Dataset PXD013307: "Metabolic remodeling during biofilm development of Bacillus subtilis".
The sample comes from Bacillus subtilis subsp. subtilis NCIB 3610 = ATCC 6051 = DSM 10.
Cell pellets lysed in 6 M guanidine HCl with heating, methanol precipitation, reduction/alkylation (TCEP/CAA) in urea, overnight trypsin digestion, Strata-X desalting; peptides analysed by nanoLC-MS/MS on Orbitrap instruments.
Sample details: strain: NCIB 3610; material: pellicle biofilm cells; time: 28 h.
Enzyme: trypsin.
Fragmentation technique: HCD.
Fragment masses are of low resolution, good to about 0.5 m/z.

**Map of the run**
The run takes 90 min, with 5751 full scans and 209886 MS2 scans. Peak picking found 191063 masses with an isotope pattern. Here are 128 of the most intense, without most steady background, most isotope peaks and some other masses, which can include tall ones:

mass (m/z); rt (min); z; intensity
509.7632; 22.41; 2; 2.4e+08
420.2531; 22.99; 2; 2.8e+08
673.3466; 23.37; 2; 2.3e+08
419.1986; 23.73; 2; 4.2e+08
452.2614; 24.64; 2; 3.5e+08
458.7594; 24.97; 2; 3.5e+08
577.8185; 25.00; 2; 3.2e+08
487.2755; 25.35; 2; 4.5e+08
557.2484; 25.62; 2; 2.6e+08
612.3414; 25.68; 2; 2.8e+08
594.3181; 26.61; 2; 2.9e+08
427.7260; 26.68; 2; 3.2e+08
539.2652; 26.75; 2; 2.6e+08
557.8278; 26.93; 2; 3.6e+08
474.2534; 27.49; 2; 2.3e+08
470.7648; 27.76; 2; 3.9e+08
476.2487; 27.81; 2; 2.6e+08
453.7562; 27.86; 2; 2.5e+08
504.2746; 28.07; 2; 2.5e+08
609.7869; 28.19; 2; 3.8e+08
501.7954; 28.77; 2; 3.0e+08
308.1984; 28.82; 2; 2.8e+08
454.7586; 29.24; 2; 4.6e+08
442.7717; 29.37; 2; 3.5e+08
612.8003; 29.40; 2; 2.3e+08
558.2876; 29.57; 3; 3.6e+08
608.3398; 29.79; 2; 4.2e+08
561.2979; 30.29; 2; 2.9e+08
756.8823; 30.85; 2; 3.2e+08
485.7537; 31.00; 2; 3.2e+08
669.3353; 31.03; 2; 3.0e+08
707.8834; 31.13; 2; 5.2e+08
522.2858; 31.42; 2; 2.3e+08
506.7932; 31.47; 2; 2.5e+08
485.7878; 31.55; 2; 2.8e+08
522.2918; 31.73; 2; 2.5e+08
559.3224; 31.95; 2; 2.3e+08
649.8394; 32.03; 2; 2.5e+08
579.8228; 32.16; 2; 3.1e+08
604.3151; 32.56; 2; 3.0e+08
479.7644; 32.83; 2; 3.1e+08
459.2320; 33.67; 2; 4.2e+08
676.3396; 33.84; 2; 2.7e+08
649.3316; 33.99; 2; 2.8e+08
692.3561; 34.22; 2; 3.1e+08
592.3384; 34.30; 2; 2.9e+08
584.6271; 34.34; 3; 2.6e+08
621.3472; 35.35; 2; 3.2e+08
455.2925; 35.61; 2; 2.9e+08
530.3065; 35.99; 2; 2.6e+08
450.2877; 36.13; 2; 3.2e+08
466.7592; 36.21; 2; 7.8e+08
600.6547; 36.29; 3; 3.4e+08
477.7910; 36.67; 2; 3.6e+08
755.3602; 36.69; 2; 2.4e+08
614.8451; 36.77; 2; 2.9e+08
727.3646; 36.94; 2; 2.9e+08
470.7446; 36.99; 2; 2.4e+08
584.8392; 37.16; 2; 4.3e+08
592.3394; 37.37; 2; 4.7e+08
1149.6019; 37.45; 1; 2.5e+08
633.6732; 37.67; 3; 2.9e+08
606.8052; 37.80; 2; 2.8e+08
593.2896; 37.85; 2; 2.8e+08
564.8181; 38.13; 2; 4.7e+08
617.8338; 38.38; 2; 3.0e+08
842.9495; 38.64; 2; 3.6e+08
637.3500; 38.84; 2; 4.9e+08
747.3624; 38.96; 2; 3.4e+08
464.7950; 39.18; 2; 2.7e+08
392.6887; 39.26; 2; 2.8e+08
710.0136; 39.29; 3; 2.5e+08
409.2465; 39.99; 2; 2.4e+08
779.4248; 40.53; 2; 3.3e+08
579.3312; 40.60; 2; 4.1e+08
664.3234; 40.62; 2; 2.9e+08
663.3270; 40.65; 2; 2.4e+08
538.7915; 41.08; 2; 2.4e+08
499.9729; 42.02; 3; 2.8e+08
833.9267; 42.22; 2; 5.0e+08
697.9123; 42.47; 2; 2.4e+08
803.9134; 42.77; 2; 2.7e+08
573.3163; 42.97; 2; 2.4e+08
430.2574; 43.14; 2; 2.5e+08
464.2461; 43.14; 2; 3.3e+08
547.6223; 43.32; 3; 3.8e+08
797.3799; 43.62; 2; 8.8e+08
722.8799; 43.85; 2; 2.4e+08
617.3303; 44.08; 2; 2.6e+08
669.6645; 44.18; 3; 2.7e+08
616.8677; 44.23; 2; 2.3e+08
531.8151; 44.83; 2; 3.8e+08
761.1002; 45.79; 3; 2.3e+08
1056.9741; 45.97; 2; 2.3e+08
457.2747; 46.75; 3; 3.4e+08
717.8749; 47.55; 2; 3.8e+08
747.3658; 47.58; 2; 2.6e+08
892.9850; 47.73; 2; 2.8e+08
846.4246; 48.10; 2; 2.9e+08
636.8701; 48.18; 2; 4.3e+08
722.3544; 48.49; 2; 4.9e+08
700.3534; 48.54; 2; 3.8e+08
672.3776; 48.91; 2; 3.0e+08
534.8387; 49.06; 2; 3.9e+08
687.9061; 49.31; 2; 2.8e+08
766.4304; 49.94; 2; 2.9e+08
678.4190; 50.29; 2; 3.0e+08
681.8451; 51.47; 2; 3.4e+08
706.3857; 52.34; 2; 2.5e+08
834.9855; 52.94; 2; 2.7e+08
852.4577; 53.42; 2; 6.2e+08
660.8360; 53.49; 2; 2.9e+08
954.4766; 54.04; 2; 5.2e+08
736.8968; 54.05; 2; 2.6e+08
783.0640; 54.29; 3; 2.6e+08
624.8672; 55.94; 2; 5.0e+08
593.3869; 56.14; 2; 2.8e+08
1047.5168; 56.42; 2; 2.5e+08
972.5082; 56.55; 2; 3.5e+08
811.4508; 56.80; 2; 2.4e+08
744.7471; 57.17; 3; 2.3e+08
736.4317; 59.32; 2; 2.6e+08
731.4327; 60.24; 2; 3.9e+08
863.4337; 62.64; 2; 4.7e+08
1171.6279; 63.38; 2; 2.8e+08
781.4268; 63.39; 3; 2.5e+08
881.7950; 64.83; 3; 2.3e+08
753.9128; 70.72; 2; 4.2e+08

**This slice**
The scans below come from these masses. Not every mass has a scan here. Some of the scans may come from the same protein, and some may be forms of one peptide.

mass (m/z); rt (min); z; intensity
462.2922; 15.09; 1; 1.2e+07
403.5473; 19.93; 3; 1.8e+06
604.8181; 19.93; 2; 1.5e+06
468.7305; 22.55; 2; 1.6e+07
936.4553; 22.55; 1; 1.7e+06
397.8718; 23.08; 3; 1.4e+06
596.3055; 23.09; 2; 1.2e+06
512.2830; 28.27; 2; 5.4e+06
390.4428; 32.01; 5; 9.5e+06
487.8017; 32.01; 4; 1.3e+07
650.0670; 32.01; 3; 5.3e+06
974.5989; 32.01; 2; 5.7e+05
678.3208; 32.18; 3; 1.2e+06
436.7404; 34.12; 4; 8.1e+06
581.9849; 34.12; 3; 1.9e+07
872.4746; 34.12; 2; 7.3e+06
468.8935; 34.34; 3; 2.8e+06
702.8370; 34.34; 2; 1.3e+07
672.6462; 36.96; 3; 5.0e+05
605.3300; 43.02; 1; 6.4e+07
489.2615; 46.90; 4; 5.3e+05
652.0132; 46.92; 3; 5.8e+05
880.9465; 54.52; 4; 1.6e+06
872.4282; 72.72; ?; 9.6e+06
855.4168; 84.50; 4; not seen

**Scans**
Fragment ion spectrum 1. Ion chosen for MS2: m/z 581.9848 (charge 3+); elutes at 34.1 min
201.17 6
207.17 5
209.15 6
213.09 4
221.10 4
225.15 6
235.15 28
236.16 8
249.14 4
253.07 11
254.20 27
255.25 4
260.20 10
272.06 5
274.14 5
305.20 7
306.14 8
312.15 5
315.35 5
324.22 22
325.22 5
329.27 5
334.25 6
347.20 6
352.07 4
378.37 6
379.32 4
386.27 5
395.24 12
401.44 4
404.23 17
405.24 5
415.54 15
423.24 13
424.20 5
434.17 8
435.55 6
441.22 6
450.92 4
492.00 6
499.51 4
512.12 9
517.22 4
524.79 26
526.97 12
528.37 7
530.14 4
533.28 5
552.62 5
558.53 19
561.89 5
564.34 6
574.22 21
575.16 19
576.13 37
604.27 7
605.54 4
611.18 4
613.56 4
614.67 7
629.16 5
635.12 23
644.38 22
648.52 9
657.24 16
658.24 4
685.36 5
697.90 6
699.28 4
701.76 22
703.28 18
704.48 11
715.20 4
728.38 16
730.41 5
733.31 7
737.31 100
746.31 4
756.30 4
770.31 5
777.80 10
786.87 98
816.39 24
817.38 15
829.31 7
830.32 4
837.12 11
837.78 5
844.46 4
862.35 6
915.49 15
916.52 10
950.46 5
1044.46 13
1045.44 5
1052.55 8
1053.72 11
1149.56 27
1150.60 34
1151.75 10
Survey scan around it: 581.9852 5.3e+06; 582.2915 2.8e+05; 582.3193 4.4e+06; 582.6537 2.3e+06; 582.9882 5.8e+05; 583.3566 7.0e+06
Proposed peptides:
#1 ATVADHPHVLEGIGSLK (confidence 99%)
Peak identities: 260.20 y2 | 347.20 y3 | 404.23 y4 | 517.22 y5 | 574.22 y6 | 703.28 y7 | 816.39 y8 | 915.49 y9 | 1052.55 y10 | 526.97 y10++ | 1149.56 y11 | 701.76 y13++ | 737.31 y14++ | 786.87 y15++ | 524.79 y15+++ | 837.12 y16++ | 558.53 y16+++ | 272.06 b3 | 829.31 b8 | 415.54 b8++ | 699.28 b14++ | 576.13 prec-H2O+++ | 405.24 y4 isotope | 817.38 y8 isotope | 830.32 b8 isotope | 916.52 y9 isotope

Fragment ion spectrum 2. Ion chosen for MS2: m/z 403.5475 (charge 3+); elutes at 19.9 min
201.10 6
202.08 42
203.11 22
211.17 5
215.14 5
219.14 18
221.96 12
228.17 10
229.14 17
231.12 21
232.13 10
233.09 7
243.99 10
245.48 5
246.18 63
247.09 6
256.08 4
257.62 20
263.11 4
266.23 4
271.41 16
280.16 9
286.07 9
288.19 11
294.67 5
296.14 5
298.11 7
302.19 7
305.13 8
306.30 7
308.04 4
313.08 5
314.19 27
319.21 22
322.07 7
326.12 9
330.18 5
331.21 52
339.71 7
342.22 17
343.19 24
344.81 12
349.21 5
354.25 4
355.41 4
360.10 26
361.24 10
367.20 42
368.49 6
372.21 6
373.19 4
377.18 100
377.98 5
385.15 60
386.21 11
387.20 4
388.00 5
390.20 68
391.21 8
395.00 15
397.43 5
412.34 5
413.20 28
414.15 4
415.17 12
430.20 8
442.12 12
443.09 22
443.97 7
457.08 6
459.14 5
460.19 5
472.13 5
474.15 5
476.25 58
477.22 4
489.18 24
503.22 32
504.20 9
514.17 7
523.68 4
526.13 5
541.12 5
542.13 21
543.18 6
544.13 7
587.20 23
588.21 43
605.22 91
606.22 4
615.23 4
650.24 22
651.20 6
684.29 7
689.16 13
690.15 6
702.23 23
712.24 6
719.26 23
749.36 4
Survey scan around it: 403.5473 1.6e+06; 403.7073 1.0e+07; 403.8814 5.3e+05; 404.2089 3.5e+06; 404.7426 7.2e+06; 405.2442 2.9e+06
Proposed peptides:
#1 QGHHVFIASGR (confidence 99%)
Peak identities: 319.21 y3 | 390.20 y4 | 503.22 y5 | 650.24 y6 | 749.36 y7 | 280.16 b5++ | 489.18 b9++ | 442.12 b4-H2O | 391.21 y4 isotope | 504.20 y5 isotope | 651.20 y6 isotope

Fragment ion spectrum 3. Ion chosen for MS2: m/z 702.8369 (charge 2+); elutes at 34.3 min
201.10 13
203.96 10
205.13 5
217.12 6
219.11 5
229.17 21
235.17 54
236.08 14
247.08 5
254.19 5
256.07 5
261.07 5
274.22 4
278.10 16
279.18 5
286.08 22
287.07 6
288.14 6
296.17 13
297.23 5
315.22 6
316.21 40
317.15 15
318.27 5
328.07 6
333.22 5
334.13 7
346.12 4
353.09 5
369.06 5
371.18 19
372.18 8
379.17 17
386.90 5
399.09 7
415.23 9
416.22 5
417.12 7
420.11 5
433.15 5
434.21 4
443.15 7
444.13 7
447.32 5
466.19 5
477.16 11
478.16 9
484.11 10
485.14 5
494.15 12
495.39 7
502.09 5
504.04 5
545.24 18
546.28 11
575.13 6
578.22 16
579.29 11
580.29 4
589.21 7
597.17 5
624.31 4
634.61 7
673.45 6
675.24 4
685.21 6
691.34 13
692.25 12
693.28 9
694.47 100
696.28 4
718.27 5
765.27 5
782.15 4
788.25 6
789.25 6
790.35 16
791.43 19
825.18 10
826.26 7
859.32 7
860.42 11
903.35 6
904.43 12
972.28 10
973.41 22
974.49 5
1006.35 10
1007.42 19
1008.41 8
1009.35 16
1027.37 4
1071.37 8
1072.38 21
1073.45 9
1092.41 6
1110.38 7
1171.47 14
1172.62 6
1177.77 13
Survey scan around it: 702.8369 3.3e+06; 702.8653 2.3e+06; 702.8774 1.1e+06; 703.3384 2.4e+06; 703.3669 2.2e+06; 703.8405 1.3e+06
Proposed peptides:
#1 HPVVFMAEDTMK (confidence 99%)
Peak identities: 278.10 y2 | 379.17 y3 | 494.15 y4 | 825.18 y7 | 972.28 y8 | 1071.37 y9 | 235.17 b2 | 334.13 b3 | 433.15 b4 | 261.07 y2-NH3 | 477.16 y4-NH3 | 217.12 b2-H2O | 316.21 b3-H2O | 415.23 b4-H2O

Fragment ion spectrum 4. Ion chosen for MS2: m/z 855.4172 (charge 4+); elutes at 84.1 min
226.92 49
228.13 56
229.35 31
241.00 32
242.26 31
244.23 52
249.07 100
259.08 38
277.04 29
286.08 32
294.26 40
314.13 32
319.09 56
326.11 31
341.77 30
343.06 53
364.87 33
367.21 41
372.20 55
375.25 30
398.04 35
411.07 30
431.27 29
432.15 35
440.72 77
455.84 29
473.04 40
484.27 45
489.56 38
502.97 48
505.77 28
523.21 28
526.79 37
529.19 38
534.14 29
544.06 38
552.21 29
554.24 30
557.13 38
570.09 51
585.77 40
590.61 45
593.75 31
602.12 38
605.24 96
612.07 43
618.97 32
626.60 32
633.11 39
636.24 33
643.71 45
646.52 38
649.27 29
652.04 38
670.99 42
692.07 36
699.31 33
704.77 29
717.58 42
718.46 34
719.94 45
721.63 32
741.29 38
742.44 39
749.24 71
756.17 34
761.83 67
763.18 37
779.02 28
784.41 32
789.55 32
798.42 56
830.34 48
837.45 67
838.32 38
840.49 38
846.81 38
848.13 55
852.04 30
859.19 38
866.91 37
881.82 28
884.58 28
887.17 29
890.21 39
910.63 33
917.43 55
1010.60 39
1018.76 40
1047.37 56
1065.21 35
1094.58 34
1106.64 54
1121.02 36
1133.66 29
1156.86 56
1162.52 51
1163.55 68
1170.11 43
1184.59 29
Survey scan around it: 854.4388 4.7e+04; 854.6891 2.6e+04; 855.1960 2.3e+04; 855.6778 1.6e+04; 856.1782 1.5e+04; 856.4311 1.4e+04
Proposed peptides: no reliable match

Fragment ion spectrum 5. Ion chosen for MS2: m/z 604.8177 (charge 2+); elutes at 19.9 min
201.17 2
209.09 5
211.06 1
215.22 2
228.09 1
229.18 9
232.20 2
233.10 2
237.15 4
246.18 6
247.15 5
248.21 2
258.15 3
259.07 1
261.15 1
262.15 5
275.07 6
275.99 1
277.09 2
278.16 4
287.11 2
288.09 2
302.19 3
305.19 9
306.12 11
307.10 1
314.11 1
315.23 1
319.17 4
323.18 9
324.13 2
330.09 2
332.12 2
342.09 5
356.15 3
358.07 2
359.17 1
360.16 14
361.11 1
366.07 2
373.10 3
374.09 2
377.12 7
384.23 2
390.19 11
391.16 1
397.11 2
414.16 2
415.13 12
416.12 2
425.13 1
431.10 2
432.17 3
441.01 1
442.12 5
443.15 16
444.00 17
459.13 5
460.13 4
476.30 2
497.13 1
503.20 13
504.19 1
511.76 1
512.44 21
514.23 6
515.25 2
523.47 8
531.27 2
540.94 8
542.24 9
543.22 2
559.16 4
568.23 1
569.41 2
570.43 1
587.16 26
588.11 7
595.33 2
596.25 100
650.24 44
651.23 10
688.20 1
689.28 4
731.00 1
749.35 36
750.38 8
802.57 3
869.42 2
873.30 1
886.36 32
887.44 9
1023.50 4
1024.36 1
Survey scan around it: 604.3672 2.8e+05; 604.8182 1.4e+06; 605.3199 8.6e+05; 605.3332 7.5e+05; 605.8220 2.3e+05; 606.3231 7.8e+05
The same neutral mass as scan 2, in a different charge state and at about the same time. Shared peaks include scan 2's y3, y4, y5, y6 and y7.
Proposed peptides:
#1 QGHHVFIASGR (confidence 99%)
Peak identities: 232.20 y2 | 319.17 y3 | 390.19 y4 | 503.20 y5 | 650.24 y6 | 749.35 y7 | 886.36 y8 | 444.00 y8++ | 1023.50 y9 | 512.44 y9++ | 323.18 b3 | 559.16 b5 | 302.19 y3-NH3 | 373.10 y4-NH3 | 305.19 b3-H2O | 306.12 b3-NH3 | 442.12 b4-H2O | 443.15 b4-NH3 | 542.24 b5-NH3 | 689.28 b6-NH3 | 432.17 a4 | 391.16 y4 isotope | 504.19 y5 isotope | 543.22 b5-NH3 isotope | 651.23 y6 isotope | 750.38 y7 isotope | 887.44 y8 isotope | 1024.36 y9 isotope

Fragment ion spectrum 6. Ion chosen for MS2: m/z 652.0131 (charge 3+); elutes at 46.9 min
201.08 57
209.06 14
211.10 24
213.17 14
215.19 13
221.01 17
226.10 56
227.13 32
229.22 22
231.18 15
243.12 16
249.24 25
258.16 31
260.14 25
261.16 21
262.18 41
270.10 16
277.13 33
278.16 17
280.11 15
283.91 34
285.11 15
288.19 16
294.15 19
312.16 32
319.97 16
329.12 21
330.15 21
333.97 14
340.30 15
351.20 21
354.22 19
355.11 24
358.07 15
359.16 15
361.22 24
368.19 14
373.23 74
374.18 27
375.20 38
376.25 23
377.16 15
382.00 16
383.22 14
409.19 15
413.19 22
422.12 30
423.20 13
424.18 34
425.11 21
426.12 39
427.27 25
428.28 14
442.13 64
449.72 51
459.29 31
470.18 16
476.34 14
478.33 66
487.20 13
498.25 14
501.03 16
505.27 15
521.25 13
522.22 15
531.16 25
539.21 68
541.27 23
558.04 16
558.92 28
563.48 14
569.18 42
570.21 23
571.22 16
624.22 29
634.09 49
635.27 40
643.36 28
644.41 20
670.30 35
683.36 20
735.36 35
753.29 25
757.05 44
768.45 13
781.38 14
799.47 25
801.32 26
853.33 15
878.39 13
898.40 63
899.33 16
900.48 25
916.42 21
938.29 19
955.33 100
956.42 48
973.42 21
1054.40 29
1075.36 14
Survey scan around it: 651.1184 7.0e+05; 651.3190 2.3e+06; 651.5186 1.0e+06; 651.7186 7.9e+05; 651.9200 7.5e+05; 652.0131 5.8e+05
Proposed peptides:
#1 SLKLPITFVGPMENHDR (confidence 99%)
Peak identities: 541.27 y4 | 670.30 y5 | 801.32 y6 | 898.40 y7 | 449.72 y7++ | 955.33 y8 | 478.33 y8++ | 1054.40 y9 | 757.05 y13++ | 201.08 b2 | 329.12 b3 | 442.13 b4 | 539.21 b5 | 753.29 b7 | 900.48 b8 | 521.25 b5-H2O | 899.33 y7 isotope | 956.42 y8 isotope

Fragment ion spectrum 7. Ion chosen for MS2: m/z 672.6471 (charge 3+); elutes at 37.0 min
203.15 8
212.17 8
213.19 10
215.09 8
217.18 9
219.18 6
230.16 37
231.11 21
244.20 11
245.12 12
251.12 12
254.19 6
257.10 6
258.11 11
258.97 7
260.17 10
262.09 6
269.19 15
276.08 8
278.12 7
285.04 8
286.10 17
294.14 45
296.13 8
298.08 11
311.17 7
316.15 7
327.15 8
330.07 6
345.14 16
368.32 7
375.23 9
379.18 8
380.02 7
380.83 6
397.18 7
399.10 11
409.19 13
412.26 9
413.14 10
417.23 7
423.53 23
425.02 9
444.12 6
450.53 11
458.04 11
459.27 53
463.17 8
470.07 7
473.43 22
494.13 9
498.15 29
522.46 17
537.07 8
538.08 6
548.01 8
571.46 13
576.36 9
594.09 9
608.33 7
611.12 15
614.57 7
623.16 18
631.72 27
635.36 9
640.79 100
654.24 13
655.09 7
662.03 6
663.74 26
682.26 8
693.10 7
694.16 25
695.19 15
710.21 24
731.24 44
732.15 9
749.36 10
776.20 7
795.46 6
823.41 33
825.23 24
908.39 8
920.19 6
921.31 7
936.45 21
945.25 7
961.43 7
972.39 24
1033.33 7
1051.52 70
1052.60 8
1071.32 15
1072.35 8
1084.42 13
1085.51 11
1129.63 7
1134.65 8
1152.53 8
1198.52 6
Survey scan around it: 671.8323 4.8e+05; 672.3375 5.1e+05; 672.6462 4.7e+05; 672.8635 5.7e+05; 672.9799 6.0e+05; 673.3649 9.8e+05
Compared with scan 3, the neutral mass is about 611.26 Da heavier. The peaks in common include that scan's y2, y3, y4, y7, y8 and y9. Shifted by that mass: scan 3's b3 to 945.25 (b9 here).
Proposed peptides:
#1 (pyro)-QADEGKHPVVFMAEDTMK (confidence 99%)
Peak identities: 278.12 y2 | 379.18 y3 | 494.13 y4 | 623.16 y5 | 694.16 y6 | 825.23 y7 | 413.14 y7++ | 972.39 y8 | 1071.32 y9 | 795.46 y14++ | 298.08 b3 | 749.36 b7 | 375.23 b7++ | 945.25 b9 | 473.43 b9++ | 731.24 b7-H2O | 695.19 y6 isotope | 1072.35 y9 isotope

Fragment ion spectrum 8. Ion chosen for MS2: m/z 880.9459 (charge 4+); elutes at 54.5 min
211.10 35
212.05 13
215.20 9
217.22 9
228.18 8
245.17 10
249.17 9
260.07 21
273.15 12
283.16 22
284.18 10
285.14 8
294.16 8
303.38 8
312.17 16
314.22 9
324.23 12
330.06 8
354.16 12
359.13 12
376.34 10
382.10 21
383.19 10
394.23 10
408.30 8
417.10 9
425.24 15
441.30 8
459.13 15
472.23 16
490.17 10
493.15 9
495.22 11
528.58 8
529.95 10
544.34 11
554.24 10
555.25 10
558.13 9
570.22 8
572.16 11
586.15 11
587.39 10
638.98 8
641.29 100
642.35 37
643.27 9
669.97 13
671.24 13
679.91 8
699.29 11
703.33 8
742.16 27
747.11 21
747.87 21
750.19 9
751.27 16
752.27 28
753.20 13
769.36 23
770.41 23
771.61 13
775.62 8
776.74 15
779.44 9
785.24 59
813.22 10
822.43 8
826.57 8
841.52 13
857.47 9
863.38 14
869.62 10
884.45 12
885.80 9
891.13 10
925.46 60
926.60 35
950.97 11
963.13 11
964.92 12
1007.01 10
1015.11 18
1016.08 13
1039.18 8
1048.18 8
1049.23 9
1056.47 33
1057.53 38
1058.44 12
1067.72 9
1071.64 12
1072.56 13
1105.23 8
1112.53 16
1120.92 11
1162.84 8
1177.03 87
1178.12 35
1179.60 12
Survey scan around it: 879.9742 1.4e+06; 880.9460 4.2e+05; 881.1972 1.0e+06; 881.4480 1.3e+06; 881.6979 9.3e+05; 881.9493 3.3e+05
Proposed peptides:
#1 LPITFVGPMENHDRSDNIGEEIMGVQPNAVLK (confidence 99%)
Peak identities: 260.07 y2 | 359.13 y3 | 544.34 y5 | 641.29 y6 | 769.36 y7 | 925.46 y9 | 1056.47 y10 | 528.58 y10++ | 211.10 b2 | 324.23 b3 | 425.24 b4 | 671.24 b6 | 1177.03 b21++ | 554.24 b5-H2O | 1057.53 a10 | 642.35 y6 isotope | 926.60 y9 isotope

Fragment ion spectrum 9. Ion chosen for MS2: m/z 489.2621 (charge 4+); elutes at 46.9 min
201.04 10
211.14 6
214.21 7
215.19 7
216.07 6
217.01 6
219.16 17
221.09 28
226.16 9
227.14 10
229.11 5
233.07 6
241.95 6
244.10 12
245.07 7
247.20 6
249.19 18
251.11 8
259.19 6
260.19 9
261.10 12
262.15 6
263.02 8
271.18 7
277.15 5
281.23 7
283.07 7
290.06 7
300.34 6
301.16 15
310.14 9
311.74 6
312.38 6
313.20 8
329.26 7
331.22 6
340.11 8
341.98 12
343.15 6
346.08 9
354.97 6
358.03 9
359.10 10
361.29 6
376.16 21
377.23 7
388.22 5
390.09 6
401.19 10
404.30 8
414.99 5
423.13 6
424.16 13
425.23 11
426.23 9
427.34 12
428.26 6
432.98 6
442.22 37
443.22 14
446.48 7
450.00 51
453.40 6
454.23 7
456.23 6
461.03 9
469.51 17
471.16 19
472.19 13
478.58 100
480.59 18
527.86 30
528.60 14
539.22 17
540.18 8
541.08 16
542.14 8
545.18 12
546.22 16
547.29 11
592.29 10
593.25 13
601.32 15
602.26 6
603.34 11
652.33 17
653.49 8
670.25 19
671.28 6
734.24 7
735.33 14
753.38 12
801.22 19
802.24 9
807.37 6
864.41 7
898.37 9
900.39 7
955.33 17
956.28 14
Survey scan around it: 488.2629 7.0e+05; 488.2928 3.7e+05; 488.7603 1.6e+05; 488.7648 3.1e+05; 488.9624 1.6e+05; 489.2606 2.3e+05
The same neutral mass as scan 6, at another charge and at about the same time. The peaks in common include that scan's b7, b8, y4, y5, y6, y7, y8 and y8++.
Proposed peptides:
#1 SLKLPITFVGPMENHDR (confidence 99%)
Peak identities: 290.06 y2 | 541.08 y4 | 670.25 y5 | 801.22 y6 | 898.37 y7 | 955.33 y8 | 478.58 y8++ | 527.86 y9++ | 601.32 y10++ | 201.04 b2 | 329.26 b3 | 442.22 b4 | 539.22 b5 | 652.33 b6 | 753.38 b7 | 900.39 b8 | 424.16 b4-H2O | 301.16 a3 | 401.19 y6++ or y10+++ | 443.22 b4 isotope | 653.49 b6 isotope | 671.28 y5 isotope | 802.24 y6 isotope

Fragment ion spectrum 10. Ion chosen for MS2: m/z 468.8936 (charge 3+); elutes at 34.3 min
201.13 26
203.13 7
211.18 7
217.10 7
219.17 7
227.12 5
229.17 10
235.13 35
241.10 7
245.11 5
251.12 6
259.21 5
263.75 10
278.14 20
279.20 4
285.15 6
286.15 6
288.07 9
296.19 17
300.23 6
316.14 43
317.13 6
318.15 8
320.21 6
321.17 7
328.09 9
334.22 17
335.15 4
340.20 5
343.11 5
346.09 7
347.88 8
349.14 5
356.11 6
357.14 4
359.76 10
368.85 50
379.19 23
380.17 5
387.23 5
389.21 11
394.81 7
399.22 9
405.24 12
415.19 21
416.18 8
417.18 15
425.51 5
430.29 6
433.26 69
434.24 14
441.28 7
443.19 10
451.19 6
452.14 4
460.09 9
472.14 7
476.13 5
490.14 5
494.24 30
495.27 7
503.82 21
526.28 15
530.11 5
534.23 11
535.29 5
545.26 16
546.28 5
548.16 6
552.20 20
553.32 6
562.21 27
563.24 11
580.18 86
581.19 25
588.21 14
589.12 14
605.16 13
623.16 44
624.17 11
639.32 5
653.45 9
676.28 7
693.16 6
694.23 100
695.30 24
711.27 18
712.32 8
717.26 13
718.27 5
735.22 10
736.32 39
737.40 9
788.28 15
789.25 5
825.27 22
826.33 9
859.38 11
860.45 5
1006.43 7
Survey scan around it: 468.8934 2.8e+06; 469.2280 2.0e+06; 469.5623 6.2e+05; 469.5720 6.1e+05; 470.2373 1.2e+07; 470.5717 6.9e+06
The same neutral mass as scan 3, at another charge and at about the same time. Shared peaks include scan 3's b2, b3, b4, y2, y3, y4 and y7.
Proposed peptides:
#1 HPVVFMAEDTMK (confidence 99%)
Peak identities: 278.14 y2 | 379.19 y3 | 494.24 y4 | 623.16 y5 | 694.23 y6 | 347.88 y6++ | 825.27 y7 | 235.13 b2 | 334.22 b3 | 433.26 b4 | 580.18 b5 | 711.27 b6 | 316.14 b3-H2O | 415.19 b4-H2O | 405.24 a4 | 380.17 y3 isotope | 416.18 b4-H2O isotope | 434.24 b4 isotope | 495.27 y4 isotope | 581.19 b5 isotope | 624.17 y5 isotope | 695.30 y6 isotope | 712.32 b6 isotope | 826.33 y7 isotope

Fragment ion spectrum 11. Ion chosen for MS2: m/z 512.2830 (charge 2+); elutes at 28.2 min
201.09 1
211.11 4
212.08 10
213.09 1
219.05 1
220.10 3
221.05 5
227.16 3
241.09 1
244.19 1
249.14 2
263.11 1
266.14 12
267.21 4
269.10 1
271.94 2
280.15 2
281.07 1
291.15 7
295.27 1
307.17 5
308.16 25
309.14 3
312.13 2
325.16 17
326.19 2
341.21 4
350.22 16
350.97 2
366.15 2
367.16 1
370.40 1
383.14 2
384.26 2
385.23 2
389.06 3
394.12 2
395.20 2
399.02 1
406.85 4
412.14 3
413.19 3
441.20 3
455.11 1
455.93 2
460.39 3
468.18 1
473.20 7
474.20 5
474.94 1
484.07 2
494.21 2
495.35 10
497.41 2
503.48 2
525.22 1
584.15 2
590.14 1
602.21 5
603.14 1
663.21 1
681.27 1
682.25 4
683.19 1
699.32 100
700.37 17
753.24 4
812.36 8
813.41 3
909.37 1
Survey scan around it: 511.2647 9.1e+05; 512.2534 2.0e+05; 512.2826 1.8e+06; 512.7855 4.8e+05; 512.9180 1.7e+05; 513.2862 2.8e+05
Proposed peptides:
#1 NPLPENAIR (confidence 99%)
Peak identities: 473.20 y4 | 602.21 y5 | 699.32 y6 | 350.22 y6++ | 812.36 y7 | 406.85 y7++ | 212.08 b2 | 325.16 b3 | 682.25 y6-NH3 | 307.17 b3-H2O | 308.16 b3-NH3 | 603.14 y5 isotope | 683.19 y6-NH3 isotope | 700.37 y6 isotope | 813.41 y7 isotope

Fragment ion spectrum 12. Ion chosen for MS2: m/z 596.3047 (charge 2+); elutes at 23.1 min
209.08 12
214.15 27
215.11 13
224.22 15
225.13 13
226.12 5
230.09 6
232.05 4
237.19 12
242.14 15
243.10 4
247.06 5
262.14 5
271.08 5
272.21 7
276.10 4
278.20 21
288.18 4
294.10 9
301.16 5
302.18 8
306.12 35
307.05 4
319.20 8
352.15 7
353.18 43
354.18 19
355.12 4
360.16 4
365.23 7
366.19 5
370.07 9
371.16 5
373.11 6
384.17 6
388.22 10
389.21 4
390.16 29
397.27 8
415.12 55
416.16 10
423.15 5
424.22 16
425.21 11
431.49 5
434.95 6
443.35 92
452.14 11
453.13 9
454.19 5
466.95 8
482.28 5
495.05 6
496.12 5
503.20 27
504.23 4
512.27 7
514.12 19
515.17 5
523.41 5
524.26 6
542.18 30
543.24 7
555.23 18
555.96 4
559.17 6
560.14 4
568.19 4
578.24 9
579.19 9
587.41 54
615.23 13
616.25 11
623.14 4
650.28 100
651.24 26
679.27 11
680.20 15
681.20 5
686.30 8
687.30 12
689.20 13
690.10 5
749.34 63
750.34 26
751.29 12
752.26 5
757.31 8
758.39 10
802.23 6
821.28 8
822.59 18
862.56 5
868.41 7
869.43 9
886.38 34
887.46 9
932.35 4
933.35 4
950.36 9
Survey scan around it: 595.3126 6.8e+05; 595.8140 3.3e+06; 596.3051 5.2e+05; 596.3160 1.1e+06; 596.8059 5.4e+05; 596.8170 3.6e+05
Against scan 2, this peptide measures about 17.03 Da lighter. The peaks in common include that scan's y3, y4, y5, y6 and y7.
Proposed peptides:
#1 (pyro)-QGHHVFIASGR (confidence 99%)
Peak identities: 232.05 y2 | 319.20 y3 | 390.16 y4 | 503.20 y5 | 650.28 y6 | 749.34 y7 | 886.38 y8 | 306.12 b3 | 542.18 b5 | 689.20 b6 | 214.15 y2-H2O | 301.16 y3-H2O | 373.11 y4-NH3 | 868.41 y8-H2O | 869.43 y8-NH3 | 524.26 b5-H2O | 415.12 a4 | 587.41 prec-H2O++ | 504.23 y5 isotope | 543.24 b5 isotope | 651.24 y6 isotope | 690.10 b6 isotope | 750.34 y7 isotope | 887.46 y8 isotope

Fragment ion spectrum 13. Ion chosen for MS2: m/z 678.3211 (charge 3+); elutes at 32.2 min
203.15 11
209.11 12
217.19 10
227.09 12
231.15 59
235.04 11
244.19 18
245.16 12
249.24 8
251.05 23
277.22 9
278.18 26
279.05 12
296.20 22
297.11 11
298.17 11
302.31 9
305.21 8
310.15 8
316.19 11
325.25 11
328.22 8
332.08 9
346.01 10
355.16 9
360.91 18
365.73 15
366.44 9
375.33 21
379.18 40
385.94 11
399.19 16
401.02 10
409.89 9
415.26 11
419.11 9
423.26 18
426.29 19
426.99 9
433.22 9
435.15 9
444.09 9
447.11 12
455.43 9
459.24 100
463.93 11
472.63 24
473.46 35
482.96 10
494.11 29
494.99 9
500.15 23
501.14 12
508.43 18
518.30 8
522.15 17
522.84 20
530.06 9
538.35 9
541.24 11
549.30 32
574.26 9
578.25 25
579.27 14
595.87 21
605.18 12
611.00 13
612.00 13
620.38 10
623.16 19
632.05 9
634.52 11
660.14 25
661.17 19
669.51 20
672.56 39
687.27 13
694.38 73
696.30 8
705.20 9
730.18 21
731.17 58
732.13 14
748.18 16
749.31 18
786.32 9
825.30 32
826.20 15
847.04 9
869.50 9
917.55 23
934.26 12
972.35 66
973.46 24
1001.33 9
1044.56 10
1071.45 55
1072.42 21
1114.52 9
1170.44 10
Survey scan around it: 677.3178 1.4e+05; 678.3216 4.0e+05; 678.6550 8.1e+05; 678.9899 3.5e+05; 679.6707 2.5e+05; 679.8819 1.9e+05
Relative to scan 7, this peptide measures about 17.02 Da heavier. The peaks in common include scan 7's y2, y3, y4, y5, y6, y7, y8 and y9.
Proposed peptides:
#1 QADEGKHPVVFMAEDTMK (confidence 99%)
Peak identities: 278.18 y2 | 379.18 y3 | 494.11 y4 | 623.16 y5 | 694.38 y6 | 825.30 y7 | 972.35 y8 | 1071.45 y9 | 1170.44 y10 | 634.52 y11++ | 917.55 y16++ | 444.09 b4 | 749.31 b7-NH3 | 605.18 y5-H2O or b11++ | 672.56 prec-H2O+++ | 494.99 y4 isotope | 826.20 y7 isotope | 973.46 y8 isotope | 1072.42 y9 isotope

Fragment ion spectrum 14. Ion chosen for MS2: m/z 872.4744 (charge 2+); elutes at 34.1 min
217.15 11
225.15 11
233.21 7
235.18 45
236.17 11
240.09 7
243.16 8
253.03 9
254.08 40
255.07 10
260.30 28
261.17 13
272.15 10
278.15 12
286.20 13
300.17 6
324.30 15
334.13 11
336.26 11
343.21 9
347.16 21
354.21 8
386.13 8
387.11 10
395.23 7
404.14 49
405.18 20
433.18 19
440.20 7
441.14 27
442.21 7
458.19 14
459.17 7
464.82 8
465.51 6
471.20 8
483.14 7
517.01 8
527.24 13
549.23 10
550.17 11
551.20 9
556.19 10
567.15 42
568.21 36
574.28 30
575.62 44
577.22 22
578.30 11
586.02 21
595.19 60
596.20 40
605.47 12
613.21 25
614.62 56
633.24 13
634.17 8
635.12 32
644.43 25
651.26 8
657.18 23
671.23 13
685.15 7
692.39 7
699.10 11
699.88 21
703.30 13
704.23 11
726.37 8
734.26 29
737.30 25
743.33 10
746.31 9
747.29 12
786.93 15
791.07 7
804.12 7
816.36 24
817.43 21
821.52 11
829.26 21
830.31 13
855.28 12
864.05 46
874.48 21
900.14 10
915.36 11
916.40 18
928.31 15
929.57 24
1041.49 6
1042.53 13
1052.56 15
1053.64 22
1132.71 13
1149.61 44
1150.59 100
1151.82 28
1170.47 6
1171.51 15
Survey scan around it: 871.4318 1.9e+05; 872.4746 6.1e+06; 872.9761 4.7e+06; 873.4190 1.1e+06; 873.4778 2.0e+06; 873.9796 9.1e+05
The same neutral mass as scan 1, in a different charge state and at about the same time. Recurring here: scan 1's y3, y4, y6, y7, y8, y9, y10 and y11.
Proposed peptides:
#1 ATVADHPHVLEGIGSLK (confidence 99%)
Peak identities: 347.16 y3 | 404.14 y4 | 574.28 y6 | 703.30 y7 | 816.36 y8 | 915.36 y9 | 1052.56 y10 | 1149.61 y11 | 575.62 y11++ | 272.15 b3 | 343.21 b4 | 458.19 b5 | 595.19 b6 | 829.26 b8 | 928.31 b9 | 464.82 b9++ | 1041.49 b10 | 1170.47 b11 | 243.16 y2-NH3 | 386.13 y4-H2O | 387.11 y4-NH3 | 254.08 b3-H2O | 440.20 b5-H2O | 577.22 b6-H2O | 578.30 b6-H2O isotope | 830.31 b8 isotope

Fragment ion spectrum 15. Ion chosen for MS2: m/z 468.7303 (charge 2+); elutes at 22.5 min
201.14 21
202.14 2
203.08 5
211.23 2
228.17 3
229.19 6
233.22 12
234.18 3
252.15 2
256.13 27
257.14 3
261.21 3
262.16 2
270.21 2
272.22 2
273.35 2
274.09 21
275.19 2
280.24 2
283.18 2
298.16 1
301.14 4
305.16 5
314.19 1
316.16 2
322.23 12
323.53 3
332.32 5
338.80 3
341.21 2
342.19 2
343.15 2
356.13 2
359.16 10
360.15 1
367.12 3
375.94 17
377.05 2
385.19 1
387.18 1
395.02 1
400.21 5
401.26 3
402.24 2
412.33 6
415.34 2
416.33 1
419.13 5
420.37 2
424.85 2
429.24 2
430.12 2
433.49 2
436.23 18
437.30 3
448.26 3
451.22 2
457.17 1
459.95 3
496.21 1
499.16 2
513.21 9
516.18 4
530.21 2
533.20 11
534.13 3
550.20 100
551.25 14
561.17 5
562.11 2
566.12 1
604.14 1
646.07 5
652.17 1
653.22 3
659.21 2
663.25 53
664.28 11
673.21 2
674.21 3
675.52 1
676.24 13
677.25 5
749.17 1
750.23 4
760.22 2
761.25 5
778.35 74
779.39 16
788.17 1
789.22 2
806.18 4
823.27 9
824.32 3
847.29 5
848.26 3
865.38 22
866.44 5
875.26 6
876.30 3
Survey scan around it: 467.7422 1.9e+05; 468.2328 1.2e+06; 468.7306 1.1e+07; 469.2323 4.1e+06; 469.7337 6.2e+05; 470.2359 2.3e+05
Proposed peptides:
#1 ASDINNFR (confidence 99%)
Peak identities: 322.23 y2 | 436.23 y3 | 550.20 y4 | 663.25 y5 | 778.35 y6 | 865.38 y7 | 274.09 b3 | 305.16 y2-NH3 | 419.13 y3-NH3 | 533.20 y4-NH3 | 256.13 b3-H2O | 359.16 a4 | 437.30 y3 isotope | 534.13 y4-NH3 isotope | 551.25 y4 isotope | 664.28 y5 isotope | 779.39 y6 isotope | 866.44 y7 isotope

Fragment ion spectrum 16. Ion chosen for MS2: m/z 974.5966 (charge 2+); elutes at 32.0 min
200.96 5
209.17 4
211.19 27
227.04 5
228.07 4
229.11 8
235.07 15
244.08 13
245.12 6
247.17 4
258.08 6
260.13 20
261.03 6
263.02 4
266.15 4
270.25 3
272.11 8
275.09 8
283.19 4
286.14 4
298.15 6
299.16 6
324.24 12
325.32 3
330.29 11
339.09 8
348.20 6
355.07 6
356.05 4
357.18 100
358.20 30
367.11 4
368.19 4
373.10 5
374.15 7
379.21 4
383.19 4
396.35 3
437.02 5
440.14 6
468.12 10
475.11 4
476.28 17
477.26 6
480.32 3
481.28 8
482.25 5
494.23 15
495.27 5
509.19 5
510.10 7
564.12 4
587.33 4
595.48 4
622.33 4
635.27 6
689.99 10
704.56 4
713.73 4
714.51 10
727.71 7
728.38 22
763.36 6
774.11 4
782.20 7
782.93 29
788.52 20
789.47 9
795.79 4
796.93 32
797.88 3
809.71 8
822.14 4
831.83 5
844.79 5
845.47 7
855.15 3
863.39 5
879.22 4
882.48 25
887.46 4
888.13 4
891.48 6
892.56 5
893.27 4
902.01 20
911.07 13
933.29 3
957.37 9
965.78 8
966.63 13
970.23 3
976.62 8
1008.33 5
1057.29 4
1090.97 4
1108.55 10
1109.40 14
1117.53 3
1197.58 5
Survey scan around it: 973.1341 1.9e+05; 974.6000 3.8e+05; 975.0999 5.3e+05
Proposed peptides:
#1 GKPLIIIRPESLHHPLK (confidence 99%)
Peak identities: 260.13 y2 | 357.18 y3 | 494.23 y4 | 882.48 y15++ | 283.19 b3 | 396.35 b4 | 509.19 b5 | 622.33 b6 | 891.48 b8 | 1117.53 b10 | 796.93 b14++ | 476.28 y4-H2O | 266.15 b3-NH3 | 379.21 b4-NH3 | 368.19 a4 | 965.78 prec-H2O++ | 358.20 y3 isotope | 495.27 y4 isotope | 892.56 b8 isotope

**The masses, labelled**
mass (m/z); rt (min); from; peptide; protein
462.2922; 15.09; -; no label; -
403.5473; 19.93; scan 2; QGHHVFIASGR; ykrA
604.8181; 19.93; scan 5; QGHHVFIASGR; ykrA
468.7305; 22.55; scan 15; ASDINNFR; ytoQ
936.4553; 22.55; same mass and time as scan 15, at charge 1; ASDINNFR; ytoQ
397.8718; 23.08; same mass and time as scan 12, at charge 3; (pyro)-QGHHVFIASGR; ykrA
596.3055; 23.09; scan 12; (pyro)-QGHHVFIASGR; ykrA
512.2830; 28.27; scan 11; NPLPENAIR; ykrA
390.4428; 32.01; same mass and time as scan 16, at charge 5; GKPLIIIRPESLHHPLK; ytoQ
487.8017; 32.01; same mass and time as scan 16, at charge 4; GKPLIIIRPESLHHPLK; ytoQ
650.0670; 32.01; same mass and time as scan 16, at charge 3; GKPLIIIRPESLHHPLK; ytoQ
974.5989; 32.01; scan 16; GKPLIIIRPESLHHPLK; ytoQ
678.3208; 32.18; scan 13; QADEGKHPVVFMAEDTMK; ykrA
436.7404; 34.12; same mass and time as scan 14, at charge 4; ATVADHPHVLEGIGSLK; ykrA
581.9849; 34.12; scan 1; ATVADHPHVLEGIGSLK; ykrA
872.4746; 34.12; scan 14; ATVADHPHVLEGIGSLK; ykrA
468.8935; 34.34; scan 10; HPVVFMAEDTMK; ykrA
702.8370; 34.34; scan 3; HPVVFMAEDTMK; ykrA
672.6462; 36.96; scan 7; (pyro)-QADEGKHPVVFMAEDTMK; ykrA
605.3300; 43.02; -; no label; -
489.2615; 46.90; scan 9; SLKLPITFVGPMENHDR; ytoQ
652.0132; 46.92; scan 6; SLKLPITFVGPMENHDR; ytoQ
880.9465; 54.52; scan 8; LPITFVGPMENHDRSDNIGEEIMGVQPNAVLK; ytoQ
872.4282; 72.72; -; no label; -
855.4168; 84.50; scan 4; no label; -

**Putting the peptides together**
- Scans 1, 2, 3, 5, 7, 10, 11, 12, 13 and 14: 5 peptides of Putative phosphatase YkrA (ykrA, Q45494). These scans cover residues 35-45, 80-88 and 93-127 of its 257 residues.
- Scans 6, 8, 9, 15 and 16: 4 peptides of Uncharacterized protein YtoQ (ytoQ, O34305). These scans cover residues 25-59, 63-70 and 105-121 of its 148 residues.